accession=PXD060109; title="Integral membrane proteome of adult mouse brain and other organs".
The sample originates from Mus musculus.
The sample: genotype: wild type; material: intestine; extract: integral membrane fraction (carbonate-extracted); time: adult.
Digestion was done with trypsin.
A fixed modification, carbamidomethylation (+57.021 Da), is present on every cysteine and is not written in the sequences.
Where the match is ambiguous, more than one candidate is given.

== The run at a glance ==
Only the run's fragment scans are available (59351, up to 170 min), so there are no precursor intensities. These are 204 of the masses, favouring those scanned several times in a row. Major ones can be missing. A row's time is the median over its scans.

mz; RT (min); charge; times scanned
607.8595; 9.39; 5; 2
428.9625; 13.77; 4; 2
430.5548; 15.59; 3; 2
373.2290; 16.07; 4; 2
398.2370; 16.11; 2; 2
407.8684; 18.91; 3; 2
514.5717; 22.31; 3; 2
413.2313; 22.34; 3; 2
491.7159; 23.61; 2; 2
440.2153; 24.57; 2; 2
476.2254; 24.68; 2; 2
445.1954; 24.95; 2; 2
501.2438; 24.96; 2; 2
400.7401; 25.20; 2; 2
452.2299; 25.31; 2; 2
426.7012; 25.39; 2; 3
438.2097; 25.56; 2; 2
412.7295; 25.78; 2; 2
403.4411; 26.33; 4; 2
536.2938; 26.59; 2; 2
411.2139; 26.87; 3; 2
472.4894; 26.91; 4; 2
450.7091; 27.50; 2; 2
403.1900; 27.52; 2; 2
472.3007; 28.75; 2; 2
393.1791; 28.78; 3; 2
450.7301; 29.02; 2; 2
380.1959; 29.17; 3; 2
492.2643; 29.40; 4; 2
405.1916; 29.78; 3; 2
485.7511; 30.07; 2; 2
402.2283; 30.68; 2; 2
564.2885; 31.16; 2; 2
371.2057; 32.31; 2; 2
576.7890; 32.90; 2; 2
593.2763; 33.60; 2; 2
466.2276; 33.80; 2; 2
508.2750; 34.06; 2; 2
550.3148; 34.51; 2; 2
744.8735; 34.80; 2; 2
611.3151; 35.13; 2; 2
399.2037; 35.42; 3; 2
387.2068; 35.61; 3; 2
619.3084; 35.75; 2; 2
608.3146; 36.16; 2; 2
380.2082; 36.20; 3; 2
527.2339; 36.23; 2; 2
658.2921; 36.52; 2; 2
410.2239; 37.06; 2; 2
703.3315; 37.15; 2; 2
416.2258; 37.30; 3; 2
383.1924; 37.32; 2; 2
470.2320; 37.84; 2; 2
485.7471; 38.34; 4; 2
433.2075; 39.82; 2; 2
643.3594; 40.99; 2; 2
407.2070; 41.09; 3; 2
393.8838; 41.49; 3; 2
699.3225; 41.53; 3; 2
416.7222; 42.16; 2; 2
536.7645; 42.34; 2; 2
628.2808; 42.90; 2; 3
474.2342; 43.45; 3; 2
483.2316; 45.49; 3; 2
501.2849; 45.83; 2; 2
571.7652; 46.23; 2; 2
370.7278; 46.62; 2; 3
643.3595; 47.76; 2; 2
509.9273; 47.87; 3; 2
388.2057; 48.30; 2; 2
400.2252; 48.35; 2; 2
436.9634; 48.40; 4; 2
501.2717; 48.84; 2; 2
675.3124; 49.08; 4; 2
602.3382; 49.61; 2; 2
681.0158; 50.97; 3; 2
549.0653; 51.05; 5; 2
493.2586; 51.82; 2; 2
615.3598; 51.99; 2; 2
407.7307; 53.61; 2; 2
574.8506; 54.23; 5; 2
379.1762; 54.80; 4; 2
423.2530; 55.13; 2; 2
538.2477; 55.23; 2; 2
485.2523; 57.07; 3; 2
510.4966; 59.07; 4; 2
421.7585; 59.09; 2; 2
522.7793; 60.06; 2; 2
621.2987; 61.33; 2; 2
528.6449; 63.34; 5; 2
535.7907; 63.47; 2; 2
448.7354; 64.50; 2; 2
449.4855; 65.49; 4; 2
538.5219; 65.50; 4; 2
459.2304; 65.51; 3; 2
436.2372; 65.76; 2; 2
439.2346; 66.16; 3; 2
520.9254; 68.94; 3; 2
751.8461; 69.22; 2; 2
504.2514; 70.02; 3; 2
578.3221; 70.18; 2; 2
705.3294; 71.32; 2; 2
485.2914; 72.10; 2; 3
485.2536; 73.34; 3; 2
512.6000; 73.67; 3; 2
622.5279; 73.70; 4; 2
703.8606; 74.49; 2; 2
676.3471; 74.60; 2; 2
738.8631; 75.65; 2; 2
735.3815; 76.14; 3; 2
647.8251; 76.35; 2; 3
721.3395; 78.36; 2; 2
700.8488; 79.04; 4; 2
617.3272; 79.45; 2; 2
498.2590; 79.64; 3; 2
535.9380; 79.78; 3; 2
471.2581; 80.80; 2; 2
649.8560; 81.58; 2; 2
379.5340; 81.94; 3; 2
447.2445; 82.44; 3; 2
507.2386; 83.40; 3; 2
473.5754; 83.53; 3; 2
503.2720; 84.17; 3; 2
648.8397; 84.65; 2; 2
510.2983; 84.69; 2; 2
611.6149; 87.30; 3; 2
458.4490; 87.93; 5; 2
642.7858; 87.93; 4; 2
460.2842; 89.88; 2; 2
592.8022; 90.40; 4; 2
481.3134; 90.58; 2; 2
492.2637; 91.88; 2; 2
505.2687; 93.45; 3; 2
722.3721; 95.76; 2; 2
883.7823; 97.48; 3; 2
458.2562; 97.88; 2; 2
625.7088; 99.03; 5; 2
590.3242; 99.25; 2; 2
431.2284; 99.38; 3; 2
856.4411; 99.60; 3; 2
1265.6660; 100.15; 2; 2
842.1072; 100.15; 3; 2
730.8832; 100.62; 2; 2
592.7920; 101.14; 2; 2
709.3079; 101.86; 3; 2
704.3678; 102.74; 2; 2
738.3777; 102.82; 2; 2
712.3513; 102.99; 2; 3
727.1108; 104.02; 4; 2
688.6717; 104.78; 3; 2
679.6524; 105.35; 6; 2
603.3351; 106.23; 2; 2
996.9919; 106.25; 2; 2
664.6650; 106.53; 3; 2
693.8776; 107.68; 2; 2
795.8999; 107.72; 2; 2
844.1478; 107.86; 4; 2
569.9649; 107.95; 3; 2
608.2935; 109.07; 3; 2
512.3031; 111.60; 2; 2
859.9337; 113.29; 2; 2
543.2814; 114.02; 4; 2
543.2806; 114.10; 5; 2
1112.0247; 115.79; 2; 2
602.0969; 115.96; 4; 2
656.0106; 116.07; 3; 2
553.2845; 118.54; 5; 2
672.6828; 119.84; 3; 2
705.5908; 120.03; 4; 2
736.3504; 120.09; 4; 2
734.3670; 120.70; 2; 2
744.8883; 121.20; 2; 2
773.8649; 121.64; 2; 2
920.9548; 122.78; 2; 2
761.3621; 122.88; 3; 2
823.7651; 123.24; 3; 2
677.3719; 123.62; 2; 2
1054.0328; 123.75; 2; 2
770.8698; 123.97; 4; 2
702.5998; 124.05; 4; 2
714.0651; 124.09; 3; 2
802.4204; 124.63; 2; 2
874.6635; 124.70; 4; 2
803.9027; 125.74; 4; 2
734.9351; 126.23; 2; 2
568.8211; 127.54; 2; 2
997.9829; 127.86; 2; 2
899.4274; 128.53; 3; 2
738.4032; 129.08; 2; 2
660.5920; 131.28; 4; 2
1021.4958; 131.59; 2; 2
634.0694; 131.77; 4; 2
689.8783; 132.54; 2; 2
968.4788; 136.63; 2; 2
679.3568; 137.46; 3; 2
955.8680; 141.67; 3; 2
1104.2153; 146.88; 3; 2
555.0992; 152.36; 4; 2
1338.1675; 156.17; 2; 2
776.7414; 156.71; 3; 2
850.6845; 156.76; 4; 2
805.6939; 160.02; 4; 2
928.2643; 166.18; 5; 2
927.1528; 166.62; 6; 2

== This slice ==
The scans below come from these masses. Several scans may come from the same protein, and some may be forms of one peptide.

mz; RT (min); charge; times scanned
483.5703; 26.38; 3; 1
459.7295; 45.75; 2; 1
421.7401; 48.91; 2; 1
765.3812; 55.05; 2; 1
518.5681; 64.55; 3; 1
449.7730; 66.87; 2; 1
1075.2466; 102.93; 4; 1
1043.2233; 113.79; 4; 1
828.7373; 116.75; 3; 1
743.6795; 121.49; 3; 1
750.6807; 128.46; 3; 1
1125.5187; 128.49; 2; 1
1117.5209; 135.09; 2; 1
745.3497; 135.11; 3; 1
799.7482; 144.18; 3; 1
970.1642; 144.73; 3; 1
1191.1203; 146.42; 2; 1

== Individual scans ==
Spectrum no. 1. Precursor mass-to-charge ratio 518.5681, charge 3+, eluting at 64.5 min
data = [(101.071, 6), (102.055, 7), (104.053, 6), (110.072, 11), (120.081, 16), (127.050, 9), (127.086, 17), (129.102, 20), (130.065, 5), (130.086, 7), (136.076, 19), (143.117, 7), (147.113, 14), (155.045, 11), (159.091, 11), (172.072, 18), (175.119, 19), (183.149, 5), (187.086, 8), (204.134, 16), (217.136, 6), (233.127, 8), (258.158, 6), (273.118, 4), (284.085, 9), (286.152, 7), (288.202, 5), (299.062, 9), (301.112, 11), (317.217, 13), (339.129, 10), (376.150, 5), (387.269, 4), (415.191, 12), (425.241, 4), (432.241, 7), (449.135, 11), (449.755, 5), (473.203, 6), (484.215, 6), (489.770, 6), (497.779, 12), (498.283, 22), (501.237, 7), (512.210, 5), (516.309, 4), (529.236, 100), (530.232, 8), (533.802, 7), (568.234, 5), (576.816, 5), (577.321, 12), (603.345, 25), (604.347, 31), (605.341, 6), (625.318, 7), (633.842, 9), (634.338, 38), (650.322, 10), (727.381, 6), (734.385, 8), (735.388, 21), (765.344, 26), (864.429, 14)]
Putative peptide: REENPYDSMDIGK
ID confidence: almost certain
Peak labels: 147.113 y1, 204.134 y2, 317.217 y3, 432.241 y4, 650.322 y6, 765.344 y7, 286.152 b2, 415.191 b3, 529.236 b4, 129.102 y1-H2O, 130.086 y1-NH3, 512.210 b4-NH3, 258.158 a2, 501.237 a4, 376.150 internal-PYD, 449.135 internal-DSMD, 102.055 Imm-E, 104.053 Imm-M, 136.076 Imm-Y

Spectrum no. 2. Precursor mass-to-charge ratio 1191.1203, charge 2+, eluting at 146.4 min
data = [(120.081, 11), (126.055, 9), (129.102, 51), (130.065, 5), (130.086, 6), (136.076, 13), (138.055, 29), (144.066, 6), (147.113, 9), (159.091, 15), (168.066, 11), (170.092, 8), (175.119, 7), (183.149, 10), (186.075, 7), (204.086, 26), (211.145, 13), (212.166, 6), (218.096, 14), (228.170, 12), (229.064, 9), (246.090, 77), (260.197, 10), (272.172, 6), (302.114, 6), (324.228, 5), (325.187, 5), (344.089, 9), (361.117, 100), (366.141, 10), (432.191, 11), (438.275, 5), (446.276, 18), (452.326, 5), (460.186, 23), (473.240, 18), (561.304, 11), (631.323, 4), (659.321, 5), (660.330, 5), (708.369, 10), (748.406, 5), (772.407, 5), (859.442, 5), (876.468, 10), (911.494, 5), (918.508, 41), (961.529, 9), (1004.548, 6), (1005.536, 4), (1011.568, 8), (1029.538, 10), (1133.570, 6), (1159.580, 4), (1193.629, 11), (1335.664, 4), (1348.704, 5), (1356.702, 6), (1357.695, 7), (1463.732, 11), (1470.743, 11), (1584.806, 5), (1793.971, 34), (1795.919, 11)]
Putative peptide: NMDVKPLLNYFQPLFDWLK
ID confidence: almost certain
Peak labels: 147.113 y1, 260.197 y2, 446.276 y3, 561.304 y4, 708.369 y5, 918.508 y7, 1193.629 y9, 1356.702 y10, 1470.743 y11, 1793.971 y14, 961.529 y15++, 246.090 b2, 361.117 b3, 460.186 b4, 911.494 b8, 1335.664 b11, 1463.732 b12, 129.102 y1-H2O, 130.086 y1-NH3, 1029.538 y8-NH3, 229.064 b2-NH3, 344.089 b3-NH3, 218.096 a2, 432.191 a4, 183.149 internal-PL-CO, 211.145 internal-PL, 228.170 internal-VK, 302.114 internal-DW, 324.228 internal-PLL, 452.326 internal-KPLL, 473.240 internal-PLFD, 659.321 internal-PLFDW, 748.406 internal-PLLNYF, 772.407 internal-PLFDWL, 120.081 Imm-F, 136.076 Imm-Y, 159.091 Imm-W, 1357.695 y10 13C

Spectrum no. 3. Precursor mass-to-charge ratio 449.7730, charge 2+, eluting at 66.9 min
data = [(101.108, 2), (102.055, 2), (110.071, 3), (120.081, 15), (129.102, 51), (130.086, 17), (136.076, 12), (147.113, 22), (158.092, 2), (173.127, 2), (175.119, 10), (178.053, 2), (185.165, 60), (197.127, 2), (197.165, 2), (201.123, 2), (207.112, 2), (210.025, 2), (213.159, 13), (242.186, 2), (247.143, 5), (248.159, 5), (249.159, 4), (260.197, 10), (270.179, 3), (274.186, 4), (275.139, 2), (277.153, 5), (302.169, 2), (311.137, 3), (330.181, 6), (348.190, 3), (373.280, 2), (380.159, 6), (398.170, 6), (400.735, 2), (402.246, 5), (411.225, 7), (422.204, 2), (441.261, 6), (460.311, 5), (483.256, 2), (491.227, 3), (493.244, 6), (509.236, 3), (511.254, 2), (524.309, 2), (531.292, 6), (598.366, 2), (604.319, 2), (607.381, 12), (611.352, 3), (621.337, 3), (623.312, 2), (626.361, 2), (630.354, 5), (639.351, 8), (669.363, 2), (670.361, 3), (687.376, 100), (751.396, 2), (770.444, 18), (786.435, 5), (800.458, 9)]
Putative peptide: KYFSIIK
ID confidence: almost certain
Peak labels: 147.113 y1, 260.197 y2, 373.280 y3, 460.311 y4, 607.381 y5, 770.444 y6, 639.351 b5, 129.102 y1-H2O, 130.086 y1-NH3, 242.186 y2-H2O, 275.139 b2-NH3, 422.204 b3-NH3, 509.236 b4-NH3, 621.337 b5-H2O, 101.108 a1, 611.352 a5, 441.261 p-NH3++, 330.181 internal-FSI-H2O, 348.190 internal-FSI, 380.159 internal-YFS-H2O, 398.170 internal-YFS, 511.254 internal-YFSI, 120.081 Imm-F, 136.076 Imm-Y

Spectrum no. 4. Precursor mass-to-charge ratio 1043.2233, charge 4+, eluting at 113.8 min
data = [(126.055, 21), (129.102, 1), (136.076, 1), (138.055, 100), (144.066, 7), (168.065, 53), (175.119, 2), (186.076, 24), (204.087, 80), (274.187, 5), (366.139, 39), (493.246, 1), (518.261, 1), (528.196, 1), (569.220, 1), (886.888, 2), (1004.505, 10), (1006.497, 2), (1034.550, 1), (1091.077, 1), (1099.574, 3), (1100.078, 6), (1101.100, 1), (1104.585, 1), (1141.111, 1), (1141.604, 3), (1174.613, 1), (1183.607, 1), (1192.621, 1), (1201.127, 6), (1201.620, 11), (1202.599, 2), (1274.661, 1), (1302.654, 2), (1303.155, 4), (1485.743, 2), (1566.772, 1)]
Putative peptide: YFSIIKNQTVPFLEEDVR, glycosylated (about 1972 Da of glycan, composition uncertain)
ID confidence: highly likely
Peak labels: 175.119 y1, 274.187 y2, 518.261 y4, 1004.505 y8, 493.246 b4-H2O, 1274.661 b11-NH3, 138.055 ox HexNAc fragment, 144.066 ox HexNAc fragment, 168.065 ox HexNAc-2H2O, 186.076 ox HexNAc-H2O, 204.087 ox HexNAc, 366.139 ox HexHexNAc, 528.196 ox Hex2HexNAc, 1099.574 Y0++, 1201.127 Y1++, 1302.654 Y2++, 136.076 Imm-Y, 1100.078 Y0++ 13C, 1201.620 Y1++ 13C, 1303.155 Y2++ 13C

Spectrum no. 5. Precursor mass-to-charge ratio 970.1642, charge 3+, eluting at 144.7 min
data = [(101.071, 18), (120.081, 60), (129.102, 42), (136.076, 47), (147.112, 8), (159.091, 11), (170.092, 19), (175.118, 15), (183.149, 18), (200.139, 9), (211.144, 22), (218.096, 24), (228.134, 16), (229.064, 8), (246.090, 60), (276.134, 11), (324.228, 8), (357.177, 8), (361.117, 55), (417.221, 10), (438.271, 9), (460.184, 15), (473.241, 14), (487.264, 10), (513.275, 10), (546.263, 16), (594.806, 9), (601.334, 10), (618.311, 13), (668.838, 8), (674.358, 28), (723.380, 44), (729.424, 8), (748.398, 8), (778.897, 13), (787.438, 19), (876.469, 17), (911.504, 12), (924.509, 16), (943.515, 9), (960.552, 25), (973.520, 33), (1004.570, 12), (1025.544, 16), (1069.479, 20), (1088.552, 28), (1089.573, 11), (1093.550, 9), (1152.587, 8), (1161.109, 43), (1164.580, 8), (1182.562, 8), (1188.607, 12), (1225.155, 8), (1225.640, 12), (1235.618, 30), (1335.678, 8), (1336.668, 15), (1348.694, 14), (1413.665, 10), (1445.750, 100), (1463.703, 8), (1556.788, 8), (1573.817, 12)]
Against scan 2, this peptide measures about 527.24 Da heavier. Recurring here: that scan's b2, b3, b4, b8 and b11. Moved by the same mass: that scan's y1 to 674.358 (y5 here), y2 to 787.438 (y6 here), y3 to 973.520 (y7 here), y4 to 1088.552 (y8 here), y5 to 1235.618 (y9 here).
Putative peptide: NMDVKPLLNYFQPLFDWLKEQNR
ID confidence: almost certain
Peak labels: 175.118 y1, 417.221 y3, 546.263 y4, 674.358 y5, 787.438 y6, 973.520 y7, 487.264 y7++, 1088.552 y8, 1235.618 y9, 618.311 y9++, 1348.694 y10, 1445.750 y11, 723.380 y11++, 1573.817 y12, 1161.109 y18++, 1225.155 y19++, 246.090 b2, 361.117 b3, 460.184 b4, 911.504 b8, 1025.544 b9, 513.275 b9++, 1188.607 b10, 594.806 b10++, 1335.678 b11, 1556.788 y12-NH3, 778.897 y12-NH3++, 1152.587 y18-NH3++, 229.064 b2-NH3, 218.096 a2, 183.149 internal-PL-CO, 200.139 internal-LN-CO, 211.144 internal-PL, 228.134 internal-LN, 276.134 internal-FQ, 324.228 internal-PLL, 438.271 internal-PLLN, 473.241 internal-PLFD, 601.334 internal-PLLNY, 748.398 internal-PLLNYF, 101.071 Imm-Q, 120.081 Imm-F, 136.076 Imm-Y, 159.091 Imm-W

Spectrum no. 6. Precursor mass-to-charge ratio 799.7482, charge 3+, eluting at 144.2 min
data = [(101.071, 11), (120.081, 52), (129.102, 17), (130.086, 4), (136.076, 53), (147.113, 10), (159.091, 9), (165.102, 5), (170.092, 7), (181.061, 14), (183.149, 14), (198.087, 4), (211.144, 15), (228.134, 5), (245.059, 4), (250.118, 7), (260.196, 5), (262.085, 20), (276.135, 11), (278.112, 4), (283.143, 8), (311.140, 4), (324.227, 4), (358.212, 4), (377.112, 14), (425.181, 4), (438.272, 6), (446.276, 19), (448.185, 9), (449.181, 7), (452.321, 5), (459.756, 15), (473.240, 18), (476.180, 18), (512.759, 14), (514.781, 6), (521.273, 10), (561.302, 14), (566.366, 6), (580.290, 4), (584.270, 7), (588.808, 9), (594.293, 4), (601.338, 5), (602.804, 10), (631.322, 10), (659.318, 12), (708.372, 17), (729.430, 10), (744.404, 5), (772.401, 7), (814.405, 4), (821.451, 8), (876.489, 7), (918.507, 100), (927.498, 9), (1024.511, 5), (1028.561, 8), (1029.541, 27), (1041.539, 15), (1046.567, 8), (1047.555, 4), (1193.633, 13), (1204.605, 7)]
Relative to scan 2, the neutral mass is about 16.00 Da heavier. Recurring here: that scan's y1, y2, y3, y4, y5, y7 and y9. Moved by the same mass: scan 2's b2 to 262.085, b3 to 377.112, b4 to 476.180, b8 to 927.498.
Putative peptide: NM(ox)DVKPLLNYFQPLFDWLK
ID confidence: almost certain
Peak labels: 147.113 y1, 260.196 y2, 446.276 y3, 561.302 y4, 708.372 y5, 821.451 y6, 918.507 y7, 459.756 y7++, 1046.567 y8, 1193.633 y9, 262.085 b2, 377.112 b3, 476.180 b4, 814.405 b7, 927.498 b8, 1041.539 b9, 521.273 b9++, 1204.605 b10, 602.804 b10++, 129.102 y1-H2O, 130.086 y1-NH3, 1028.561 y8-H2O, 1029.541 y8-NH3, 514.781 y8-H2O++, 588.808 y9-NH3++, 198.087 b2-CH4SO, 245.059 b2-NH3, 1024.511 b9-NH3, 512.759 b9-NH3++, 594.293 b10-NH3++, 448.185 a4, 183.149 internal-PL-CO, 211.144 internal-PL, 228.134 internal-LN, 250.118 internal-NY-CO, 276.135 internal-FQ, 278.112 internal-NY, 283.143 internal-YF-CO, 311.140 internal-YF, 324.227 internal-PLL, 358.212 internal-PLF, 425.181 internal-NYF, 438.272 internal-PLLN, 449.181 internal-FDW, 452.321 internal-KPLL, 473.240 internal-PLFD, 601.338 internal-PLLNY, 659.318 internal-PLFDW, 772.401 internal-PLFDWL, 101.071 Imm-Q, 120.081 Imm-F, 136.076 Imm-Y, 159.091 Imm-W

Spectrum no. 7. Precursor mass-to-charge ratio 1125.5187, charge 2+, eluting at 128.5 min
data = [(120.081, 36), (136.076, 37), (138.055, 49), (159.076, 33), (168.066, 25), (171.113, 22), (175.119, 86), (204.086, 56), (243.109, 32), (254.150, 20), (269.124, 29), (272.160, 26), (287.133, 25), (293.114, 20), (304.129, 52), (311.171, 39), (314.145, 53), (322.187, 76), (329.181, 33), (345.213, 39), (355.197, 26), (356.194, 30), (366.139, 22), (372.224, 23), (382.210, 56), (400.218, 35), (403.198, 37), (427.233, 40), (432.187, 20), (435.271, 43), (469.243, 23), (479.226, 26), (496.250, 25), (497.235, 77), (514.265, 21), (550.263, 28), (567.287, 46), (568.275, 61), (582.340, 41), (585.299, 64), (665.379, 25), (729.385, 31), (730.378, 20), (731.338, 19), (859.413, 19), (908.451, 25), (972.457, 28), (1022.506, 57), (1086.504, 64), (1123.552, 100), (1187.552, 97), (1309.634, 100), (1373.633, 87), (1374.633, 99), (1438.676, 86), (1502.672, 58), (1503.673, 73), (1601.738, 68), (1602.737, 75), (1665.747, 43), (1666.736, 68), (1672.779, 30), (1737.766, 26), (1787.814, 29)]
Putative peptide: SALGANAYEWTNNEM(ox)FLFR
ID confidence: almost certain
Peak labels: 175.119 y1, 322.187 y2, 435.271 y3, 582.340 y4, 972.457 y7, 1086.504 y8, 1187.552 y9, 1373.633 y10, 1502.672 y11, 1665.747 y12, 159.076 b2, 272.160 b3, 329.181 b4, 400.218 b5, 514.265 b6, 585.299 b7, 665.379 y5-CH4SO, 1022.506 y8-CH4SO, 1123.552 y9-CH4SO, 1309.634 y10-CH4SO, 1438.676 y11-CH4SO, 1601.738 y12-CH4SO, 1672.779 y13-CH4SO, 254.150 b3-H2O, 311.171 b4-H2O, 382.210 b5-H2O, 496.250 b6-H2O, 497.235 b6-NH3, 567.287 b7-H2O, 568.275 b7-NH3, 731.338 b8-NH3, 372.224 a5, 171.113 internal-LG, 243.109 internal-GAN, 293.114 internal-YE, 314.145 internal-GANA, 356.194 internal-LGAN, 120.081 Imm-F, 136.076 Imm-Y, 1374.633 y10 13C, 1503.673 y11 13C, 1602.737 y12-CH4SO 13C

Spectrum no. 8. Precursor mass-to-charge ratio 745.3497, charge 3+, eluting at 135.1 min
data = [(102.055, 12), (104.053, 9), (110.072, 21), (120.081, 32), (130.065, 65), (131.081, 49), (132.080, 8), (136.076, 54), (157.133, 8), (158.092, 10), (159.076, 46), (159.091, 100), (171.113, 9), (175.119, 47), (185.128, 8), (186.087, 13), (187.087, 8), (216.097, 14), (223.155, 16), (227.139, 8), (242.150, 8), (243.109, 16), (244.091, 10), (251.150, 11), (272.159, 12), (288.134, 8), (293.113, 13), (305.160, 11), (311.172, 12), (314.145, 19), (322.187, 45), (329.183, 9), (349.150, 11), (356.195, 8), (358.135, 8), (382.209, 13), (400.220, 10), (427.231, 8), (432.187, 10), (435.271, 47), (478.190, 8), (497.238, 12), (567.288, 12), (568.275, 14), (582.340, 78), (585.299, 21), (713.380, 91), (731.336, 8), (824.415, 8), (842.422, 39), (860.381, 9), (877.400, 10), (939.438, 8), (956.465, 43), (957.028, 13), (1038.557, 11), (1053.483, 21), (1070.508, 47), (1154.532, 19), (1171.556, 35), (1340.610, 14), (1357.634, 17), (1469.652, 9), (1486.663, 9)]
Relative to scan 7, this peptide measures about 16.00 Da lighter. Shared peaks include that scan's b3, b4, b5, b7, y1, y2, y3 and y4. Shifted by that mass: that scan's y7 to 956.465, y8 to 1070.508, y9 to 1171.556, y10 to 1357.634.
Putative peptide: SALGANAYEWTNNEMFLFR
ID confidence: almost certain
Peak labels: 175.119 y1, 322.187 y2, 435.271 y3, 582.340 y4, 713.380 y5, 842.422 y6, 956.465 y7, 1070.508 y8, 1171.556 y9, 1357.634 y10, 159.076 b2, 272.159 b3, 329.183 b4, 400.220 b5, 585.299 b7, 877.400 b9, 158.092 y1-NH3, 305.160 y2-NH3, 824.415 y6-H2O, 939.438 y7-NH3, 1053.483 y8-NH3, 1154.532 y9-NH3, 1340.610 y10-NH3, 1469.652 y11-NH3, 311.172 b4-H2O, 382.209 b5-H2O, 497.238 b6-NH3, 567.288 b7-H2O, 568.275 b7-NH3, 731.336 b8-NH3, 860.381 b9-NH3, 131.081 a2, 157.133 internal-AL-CO, 171.113 internal-LG, 185.128 internal-AL, 186.087 internal-AN, 216.097 internal-TN, 242.150 internal-ALG, 243.109 internal-GAN, 244.091 internal-NE, 288.134 internal-WT, 293.113 internal-YE, 314.145 internal-GANA, 349.150 internal-NAY, 356.195 internal-LGAN, 358.135 internal-NNE, 478.190 internal-NAYE, 102.055 Imm-E, 104.053 Imm-M, 120.081 Imm-F, 136.076 Imm-Y, 159.091 Imm-W

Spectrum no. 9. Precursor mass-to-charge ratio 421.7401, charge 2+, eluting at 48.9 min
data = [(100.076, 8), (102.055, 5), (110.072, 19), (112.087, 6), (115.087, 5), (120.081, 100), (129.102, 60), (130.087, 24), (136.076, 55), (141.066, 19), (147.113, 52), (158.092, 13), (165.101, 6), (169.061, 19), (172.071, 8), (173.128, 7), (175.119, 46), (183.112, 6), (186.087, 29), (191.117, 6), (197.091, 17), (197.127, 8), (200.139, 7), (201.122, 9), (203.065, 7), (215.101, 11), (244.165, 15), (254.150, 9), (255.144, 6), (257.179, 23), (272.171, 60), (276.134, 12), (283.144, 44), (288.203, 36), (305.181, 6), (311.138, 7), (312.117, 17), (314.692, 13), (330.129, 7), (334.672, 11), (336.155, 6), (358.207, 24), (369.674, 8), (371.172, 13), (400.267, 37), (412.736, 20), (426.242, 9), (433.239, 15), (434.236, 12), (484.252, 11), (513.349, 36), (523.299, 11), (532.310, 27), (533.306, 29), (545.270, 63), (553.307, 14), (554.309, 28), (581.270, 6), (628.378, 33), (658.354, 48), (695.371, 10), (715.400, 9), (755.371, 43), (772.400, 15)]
Putative peptide: (fo)-VSDLKPR
ID confidence: highly likely
Peak labels: 175.119 y1, 272.171 y2, 400.267 y3, 513.349 y4, 257.179 y4++, 628.378 y5, 314.692 y5++, 358.207 y6++, 215.101 b2, 330.129 b3, 158.092 y1-NH3, 255.144 y2-NH3, 197.091 b2-H2O, 312.117 b3-H2O, 100.076 a1, 412.736 p-H2O++, 112.087 Imm-R-NH3

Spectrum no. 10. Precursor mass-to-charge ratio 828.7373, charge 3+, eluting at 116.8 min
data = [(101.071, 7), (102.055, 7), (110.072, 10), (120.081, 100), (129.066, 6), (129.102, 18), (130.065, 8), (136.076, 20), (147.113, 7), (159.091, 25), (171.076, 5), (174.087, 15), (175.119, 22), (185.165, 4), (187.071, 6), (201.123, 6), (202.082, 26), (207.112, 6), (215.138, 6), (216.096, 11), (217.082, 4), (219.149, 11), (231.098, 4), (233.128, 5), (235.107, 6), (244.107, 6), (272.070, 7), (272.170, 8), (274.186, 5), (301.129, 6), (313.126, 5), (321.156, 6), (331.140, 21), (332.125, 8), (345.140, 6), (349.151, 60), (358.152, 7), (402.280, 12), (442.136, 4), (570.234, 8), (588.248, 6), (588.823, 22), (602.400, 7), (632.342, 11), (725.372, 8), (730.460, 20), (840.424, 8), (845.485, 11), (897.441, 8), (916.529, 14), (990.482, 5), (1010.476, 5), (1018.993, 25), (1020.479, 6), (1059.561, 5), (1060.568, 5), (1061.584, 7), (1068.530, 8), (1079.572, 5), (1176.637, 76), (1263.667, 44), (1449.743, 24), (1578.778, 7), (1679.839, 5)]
Putative peptide: NSFVGWNTEWSPYADQSIKVR
ID confidence: almost certain
Peak labels: 175.119 y1, 274.186 y2, 402.280 y3, 602.400 y5, 730.460 y6, 845.485 y7, 916.529 y8, 1079.572 y9, 1176.637 y10, 588.823 y10++, 1263.667 y11, 632.342 y11++, 1449.743 y12, 725.372 y12++, 1578.778 y13, 1679.839 y14, 840.424 y14++, 897.441 y15++, 990.482 y16++, 1018.993 y17++, 1068.530 y18++, 202.082 b2, 349.151 b3, 1061.584 y9-H2O, 1010.476 y17-NH3++, 331.140 b3-H2O, 332.125 b3-NH3, 174.087 a2, 321.156 a3, 187.071 internal-AD, 201.123 internal-SI, 207.112 internal-SF-CO, 216.096 internal-NT, 231.098 internal-TE, 235.107 internal-SF, 244.107 internal-GW, 301.129 internal-WN, 345.140 internal-NTE, 358.152 internal-GWN, 101.071 Imm-Q, 102.055 Imm-E, 120.081 Imm-F, 136.076 Imm-Y, 159.091 Imm-W

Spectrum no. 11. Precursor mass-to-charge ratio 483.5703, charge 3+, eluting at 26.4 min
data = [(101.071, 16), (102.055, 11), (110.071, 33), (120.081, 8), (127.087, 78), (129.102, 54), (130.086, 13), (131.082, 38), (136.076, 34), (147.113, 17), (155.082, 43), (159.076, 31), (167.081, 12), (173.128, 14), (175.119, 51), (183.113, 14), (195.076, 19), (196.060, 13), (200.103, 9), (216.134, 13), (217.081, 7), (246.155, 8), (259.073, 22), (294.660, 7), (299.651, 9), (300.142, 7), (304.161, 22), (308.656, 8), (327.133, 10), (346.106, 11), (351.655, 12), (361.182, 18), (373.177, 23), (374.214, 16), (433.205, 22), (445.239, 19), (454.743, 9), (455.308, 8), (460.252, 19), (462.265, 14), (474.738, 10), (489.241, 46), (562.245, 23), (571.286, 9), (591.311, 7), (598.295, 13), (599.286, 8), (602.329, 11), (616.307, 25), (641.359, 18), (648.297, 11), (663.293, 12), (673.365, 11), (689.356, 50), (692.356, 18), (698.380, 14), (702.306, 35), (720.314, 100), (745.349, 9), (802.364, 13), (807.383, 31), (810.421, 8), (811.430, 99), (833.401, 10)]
Putative peptide: SKAQNSLGTEEER
ID confidence: almost certain
Peak labels: 175.119 y1, 304.161 y2, 433.205 y3, 562.245 y4, 663.293 y5, 720.314 y6, 833.401 y7, 216.134 b2, 616.307 b6, 308.656 b6++, 702.306 y6-H2O, 351.655 y6-H2O++, 598.295 b6-H2O, 599.286 b6-NH3, 299.651 b6-H2O++, 300.142 b6-NH3++, 101.071 Imm-Q, 102.055 Imm-E
Likely also present: EM(ox)SIDQAR, 2+, precursor 483.22. Ions: 246.155 y2, 374.214 y3, 489.241 y4, 602.329 y5, 689.356 y6

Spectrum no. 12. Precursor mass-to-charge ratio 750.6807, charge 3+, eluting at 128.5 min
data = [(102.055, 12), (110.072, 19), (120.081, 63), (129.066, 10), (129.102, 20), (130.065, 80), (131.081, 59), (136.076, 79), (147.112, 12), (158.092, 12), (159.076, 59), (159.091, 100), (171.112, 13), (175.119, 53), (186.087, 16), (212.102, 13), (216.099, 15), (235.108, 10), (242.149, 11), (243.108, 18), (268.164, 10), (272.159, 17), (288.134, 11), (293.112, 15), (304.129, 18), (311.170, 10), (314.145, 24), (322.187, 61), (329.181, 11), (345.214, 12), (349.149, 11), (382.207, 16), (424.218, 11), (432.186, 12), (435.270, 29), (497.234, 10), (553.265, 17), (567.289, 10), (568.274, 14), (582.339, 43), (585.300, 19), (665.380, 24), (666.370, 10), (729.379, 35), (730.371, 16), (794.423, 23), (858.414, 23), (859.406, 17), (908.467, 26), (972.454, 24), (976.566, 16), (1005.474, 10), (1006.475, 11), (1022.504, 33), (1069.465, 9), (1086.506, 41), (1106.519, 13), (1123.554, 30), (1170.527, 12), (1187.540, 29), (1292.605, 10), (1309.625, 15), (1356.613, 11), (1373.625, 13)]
Same neutral mass as scan 7, at another charge and at about the same time. Shared peaks include scan 7's y1, y2, y3, y4, y7, y8, y9 and y10.
Putative peptide: SALGANAYEWTNNEM(ox)FLFR
ID confidence: almost certain
Peak labels: 175.119 y1, 322.187 y2, 435.270 y3, 582.339 y4, 729.379 y5, 858.414 y6, 972.454 y7, 1086.506 y8, 1187.540 y9, 1373.625 y10, 159.076 b2, 272.159 b3, 329.181 b4, 585.300 b7, 158.092 y1-NH3, 665.380 y5-CH4SO, 794.423 y6-CH4SO, 1022.504 y8-CH4SO, 1069.465 y8-NH3, 1123.554 y9-CH4SO, 1170.527 y9-NH3, 1309.625 y10-CH4SO, 1356.613 y10-NH3, 311.170 b4-H2O, 382.207 b5-H2O, 497.234 b6-NH3, 567.289 b7-H2O, 568.274 b7-NH3, 131.081 a2, 129.066 internal-GA, 171.112 internal-LG, 186.087 internal-AN, 216.099 internal-TN, 235.108 internal-AY, 242.149 internal-ALG, 243.108 internal-GAN, 288.134 internal-WT, 293.112 internal-YE, 314.145 internal-GANA, 349.149 internal-NAY, 102.055 Imm-E, 120.081 Imm-F, 136.076 Imm-Y, 159.091 Imm-W

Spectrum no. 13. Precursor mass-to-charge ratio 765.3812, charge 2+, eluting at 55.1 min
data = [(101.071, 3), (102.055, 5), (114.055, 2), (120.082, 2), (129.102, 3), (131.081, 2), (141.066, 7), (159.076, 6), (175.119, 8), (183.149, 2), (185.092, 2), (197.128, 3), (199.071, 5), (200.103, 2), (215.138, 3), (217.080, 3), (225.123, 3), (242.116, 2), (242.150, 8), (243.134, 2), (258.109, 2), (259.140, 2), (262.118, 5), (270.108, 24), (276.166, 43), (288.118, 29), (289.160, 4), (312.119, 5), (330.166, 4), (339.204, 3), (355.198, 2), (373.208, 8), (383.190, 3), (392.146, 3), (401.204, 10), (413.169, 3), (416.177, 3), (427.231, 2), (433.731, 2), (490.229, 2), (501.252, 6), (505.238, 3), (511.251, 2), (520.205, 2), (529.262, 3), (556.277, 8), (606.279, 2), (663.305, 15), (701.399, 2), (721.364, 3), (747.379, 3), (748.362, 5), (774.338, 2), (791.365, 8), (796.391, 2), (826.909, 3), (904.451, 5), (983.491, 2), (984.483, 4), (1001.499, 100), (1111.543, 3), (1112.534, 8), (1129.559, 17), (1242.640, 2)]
Putative peptide: ASEIQPLQGTSENR
ID confidence: almost certain
Peak labels: 175.119 y1, 289.160 y2, 505.238 y4, 606.279 y5, 663.305 y6, 791.365 y7, 904.451 y8, 1001.499 y9, 501.252 y9++, 1129.559 y10, 1242.640 y11, 159.076 b2, 288.118 b3, 401.204 b4, 529.262 b5, 774.338 y7-NH3, 983.491 y9-H2O, 984.483 y9-NH3, 1111.543 y10-H2O, 1112.534 y10-NH3, 556.277 y10-H2O++, 141.066 b2-H2O, 270.108 b3-H2O, 383.190 b4-H2O, 511.251 b5-H2O, 131.081 a2, 373.208 a4, 199.071 internal-SE-H2O, 215.138 internal-EI-CO, 217.080 internal-SE, 225.123 internal-EI-H2O, 242.150 internal-IQ, 243.134 internal-EI, 330.166 internal-SEI, 339.204 internal-IQP, 101.071 Imm-Q, 102.055 Imm-E

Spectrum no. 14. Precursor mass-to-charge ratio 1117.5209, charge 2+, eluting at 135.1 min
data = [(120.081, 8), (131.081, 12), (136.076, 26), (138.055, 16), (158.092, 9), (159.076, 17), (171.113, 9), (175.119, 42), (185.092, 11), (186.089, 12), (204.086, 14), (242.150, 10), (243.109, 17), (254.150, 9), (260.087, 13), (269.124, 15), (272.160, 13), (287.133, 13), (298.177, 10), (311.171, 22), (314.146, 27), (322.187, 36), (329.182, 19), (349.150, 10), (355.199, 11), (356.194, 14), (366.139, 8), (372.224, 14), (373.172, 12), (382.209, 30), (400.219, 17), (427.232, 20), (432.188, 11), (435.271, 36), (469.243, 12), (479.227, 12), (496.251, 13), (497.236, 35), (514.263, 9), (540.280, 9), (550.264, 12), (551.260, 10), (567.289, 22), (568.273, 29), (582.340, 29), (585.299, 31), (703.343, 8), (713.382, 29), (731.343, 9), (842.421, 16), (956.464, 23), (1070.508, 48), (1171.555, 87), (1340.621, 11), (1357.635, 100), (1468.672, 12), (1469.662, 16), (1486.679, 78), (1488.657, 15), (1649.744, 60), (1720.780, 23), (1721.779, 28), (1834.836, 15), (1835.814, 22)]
Same neutral mass as scan 8, in a different charge state and at about the same time. The peaks in common include scan 8's y3, y4, y5, y6, y7, y8, y9 and y10.
Putative peptide: SALGANAYEWTNNEMFLFR
ID confidence: almost certain
Peak labels: 175.119 y1, 322.187 y2, 435.271 y3, 582.340 y4, 713.382 y5, 842.421 y6, 956.464 y7, 1070.508 y8, 1171.555 y9, 1357.635 y10, 1486.679 y11, 1649.744 y12, 1720.780 y13, 1834.836 y14, 159.076 b2, 272.160 b3, 329.182 b4, 400.219 b5, 514.263 b6, 585.299 b7, 158.092 y1-NH3, 1340.621 y10-NH3, 1468.672 y11-H2O, 1469.662 y11-NH3, 254.150 b3-H2O, 311.171 b4-H2O, 382.209 b5-H2O, 496.251 b6-H2O, 497.236 b6-NH3, 567.289 b7-H2O, 568.273 b7-NH3, 731.343 b8-NH3, 131.081 a2, 372.224 a5, 171.113 internal-LG, 242.150 internal-ALG, 243.109 internal-GAN, 314.146 internal-GANA, 349.150 internal-NAY, 356.194 internal-LGAN, 120.081 Imm-F, 136.076 Imm-Y, 1721.779 y13 13C

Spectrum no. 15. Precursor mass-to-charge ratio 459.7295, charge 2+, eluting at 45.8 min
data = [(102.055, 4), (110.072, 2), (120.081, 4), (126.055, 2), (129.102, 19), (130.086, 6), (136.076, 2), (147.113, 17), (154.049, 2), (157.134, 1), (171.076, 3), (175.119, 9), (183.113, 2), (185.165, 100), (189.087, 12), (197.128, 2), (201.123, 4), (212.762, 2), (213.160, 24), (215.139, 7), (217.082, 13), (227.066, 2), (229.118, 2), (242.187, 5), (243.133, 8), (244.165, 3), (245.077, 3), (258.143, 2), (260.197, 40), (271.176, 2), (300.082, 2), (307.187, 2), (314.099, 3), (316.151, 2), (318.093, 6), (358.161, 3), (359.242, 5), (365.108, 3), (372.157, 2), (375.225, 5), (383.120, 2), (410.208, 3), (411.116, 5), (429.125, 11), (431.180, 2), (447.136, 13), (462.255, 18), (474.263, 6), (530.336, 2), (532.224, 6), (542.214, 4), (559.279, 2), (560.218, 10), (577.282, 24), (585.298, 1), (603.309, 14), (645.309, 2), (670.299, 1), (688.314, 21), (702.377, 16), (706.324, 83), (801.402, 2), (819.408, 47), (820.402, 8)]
Putative peptide: SEVEDAIR
ID confidence: highly likely
Peak labels: 175.119 y1, 359.242 y3, 474.263 y4, 603.309 y5, 702.377 y6, 217.082 b2, 316.151 b3, 560.218 b5, 271.176 y2-NH3, 585.298 y5-H2O, 542.214 b5-H2O, 189.087 a2, 532.224 a5, 102.055 Imm-E

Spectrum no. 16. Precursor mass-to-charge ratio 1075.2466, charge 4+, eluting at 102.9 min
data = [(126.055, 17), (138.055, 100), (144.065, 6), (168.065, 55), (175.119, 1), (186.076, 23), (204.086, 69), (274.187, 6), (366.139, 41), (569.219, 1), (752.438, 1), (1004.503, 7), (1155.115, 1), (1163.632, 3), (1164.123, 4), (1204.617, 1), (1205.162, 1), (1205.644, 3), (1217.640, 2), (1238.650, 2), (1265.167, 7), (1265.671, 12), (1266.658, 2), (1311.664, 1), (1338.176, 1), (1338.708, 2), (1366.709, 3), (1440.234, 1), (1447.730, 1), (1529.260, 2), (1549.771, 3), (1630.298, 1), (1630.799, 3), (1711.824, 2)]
Putative peptide: KYFSIIKN(HexNAc5Hex5Fuc1)QTVPFLEEDVR
ID confidence: highly likely
Peak labels: 175.119 y1, 274.187 y2, 1004.503 y8, 1204.617 y10, 752.438 b6, 138.055 ox HexNAc fragment, 144.065 ox HexNAc fragment, 168.065 ox HexNAc-2H2O, 186.076 ox HexNAc-H2O, 204.086 ox HexNAc, 366.139 ox HexHexNAc, 1163.632 Y0++, 1265.167 Y1++, 1366.709 Y2++, 1447.730 Y3++, 1265.671 Y1++ 13C

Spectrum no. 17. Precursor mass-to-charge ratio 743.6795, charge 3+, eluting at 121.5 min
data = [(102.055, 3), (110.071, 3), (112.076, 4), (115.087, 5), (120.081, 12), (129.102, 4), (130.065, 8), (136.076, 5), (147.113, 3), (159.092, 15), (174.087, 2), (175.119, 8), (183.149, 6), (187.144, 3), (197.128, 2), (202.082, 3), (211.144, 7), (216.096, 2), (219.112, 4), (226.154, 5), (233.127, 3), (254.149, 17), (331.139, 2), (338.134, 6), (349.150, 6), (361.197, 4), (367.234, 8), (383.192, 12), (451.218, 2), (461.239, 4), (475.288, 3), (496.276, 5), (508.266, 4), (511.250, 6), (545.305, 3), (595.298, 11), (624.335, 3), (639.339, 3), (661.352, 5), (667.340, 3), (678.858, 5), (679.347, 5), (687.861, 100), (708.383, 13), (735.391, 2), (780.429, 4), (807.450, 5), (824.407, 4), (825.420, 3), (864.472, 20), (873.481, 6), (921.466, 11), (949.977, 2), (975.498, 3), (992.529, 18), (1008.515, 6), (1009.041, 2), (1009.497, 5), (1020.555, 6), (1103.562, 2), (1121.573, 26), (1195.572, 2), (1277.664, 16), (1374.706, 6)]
Against scan 10, this peptide measures about 255.17 Da lighter. Recurring here: scan 10's b2 and b3. Moved by the same mass: scan 10's y3 to 147.113 (y1 here), y6 to 475.288 (y4 here), y8 to 661.352 (y6 here), y9 to 824.407 (y7 here), y10 to 921.466 (y8 here).
Putative peptide: NSFVGWNTEWSPYADQSIK
ID confidence: highly likely
Peak labels: 147.113 y1, 475.288 y4, 661.352 y6, 824.407 y7, 921.466 y8, 461.239 y8++, 202.082 b2, 349.150 b3, 129.102 y1-H2O, 331.139 b3-H2O, 174.087 a2, 102.055 Imm-E, 120.081 Imm-F, 136.076 Imm-Y, 159.092 Imm-W

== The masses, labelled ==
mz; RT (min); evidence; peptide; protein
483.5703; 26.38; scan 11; SKAQNSLGTEEER; Slc18b1
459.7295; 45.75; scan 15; SEVEDAIR; Ace2
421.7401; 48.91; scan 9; (fo)-VSDLKPR; Ace2
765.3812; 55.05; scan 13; ASEIQPLQGTSENR; Mfsd6 (or a close relative)
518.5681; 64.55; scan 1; REENPYDSMDIGK; Ace2
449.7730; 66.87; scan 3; KYFSIIK; Ace2
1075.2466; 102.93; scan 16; KYFSIIKN(HexNAc5Hex5Fuc1)QTVPFLEEDVR; Ace2
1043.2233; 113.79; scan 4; YFSIIKNQTVPFLEEDVR carrying about 1972 Da of N-glycan of unsettled composition; Ace2
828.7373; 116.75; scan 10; NSFVGWNTEWSPYADQSIKVR; Ace2
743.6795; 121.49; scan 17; NSFVGWNTEWSPYADQSIK; Ace2
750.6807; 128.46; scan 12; SALGANAYEWTNNEM(ox)FLFR; Ace2
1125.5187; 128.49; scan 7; SALGANAYEWTNNEM(ox)FLFR; Ace2
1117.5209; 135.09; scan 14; SALGANAYEWTNNEMFLFR; Ace2
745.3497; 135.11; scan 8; SALGANAYEWTNNEMFLFR; Ace2
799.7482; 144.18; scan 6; NM(ox)DVKPLLNYFQPLFDWLK; Ace2
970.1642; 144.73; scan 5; NMDVKPLLNYFQPLFDWLKEQNR; Ace2
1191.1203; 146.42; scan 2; NMDVKPLLNYFQPLFDWLK; Ace2

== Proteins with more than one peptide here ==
- Scans 1, 2, 3, 4, 5, 6, 7, 8, 9, 10, 12, 14, 15, 16 and 17: 11 peptides of Angiotensin-converting enzyme 2 (Ace2, Q8R0I0). These scans cover residues 578-621, 626-644, 653-678, 698-705 and 776-788 of its 805 residues.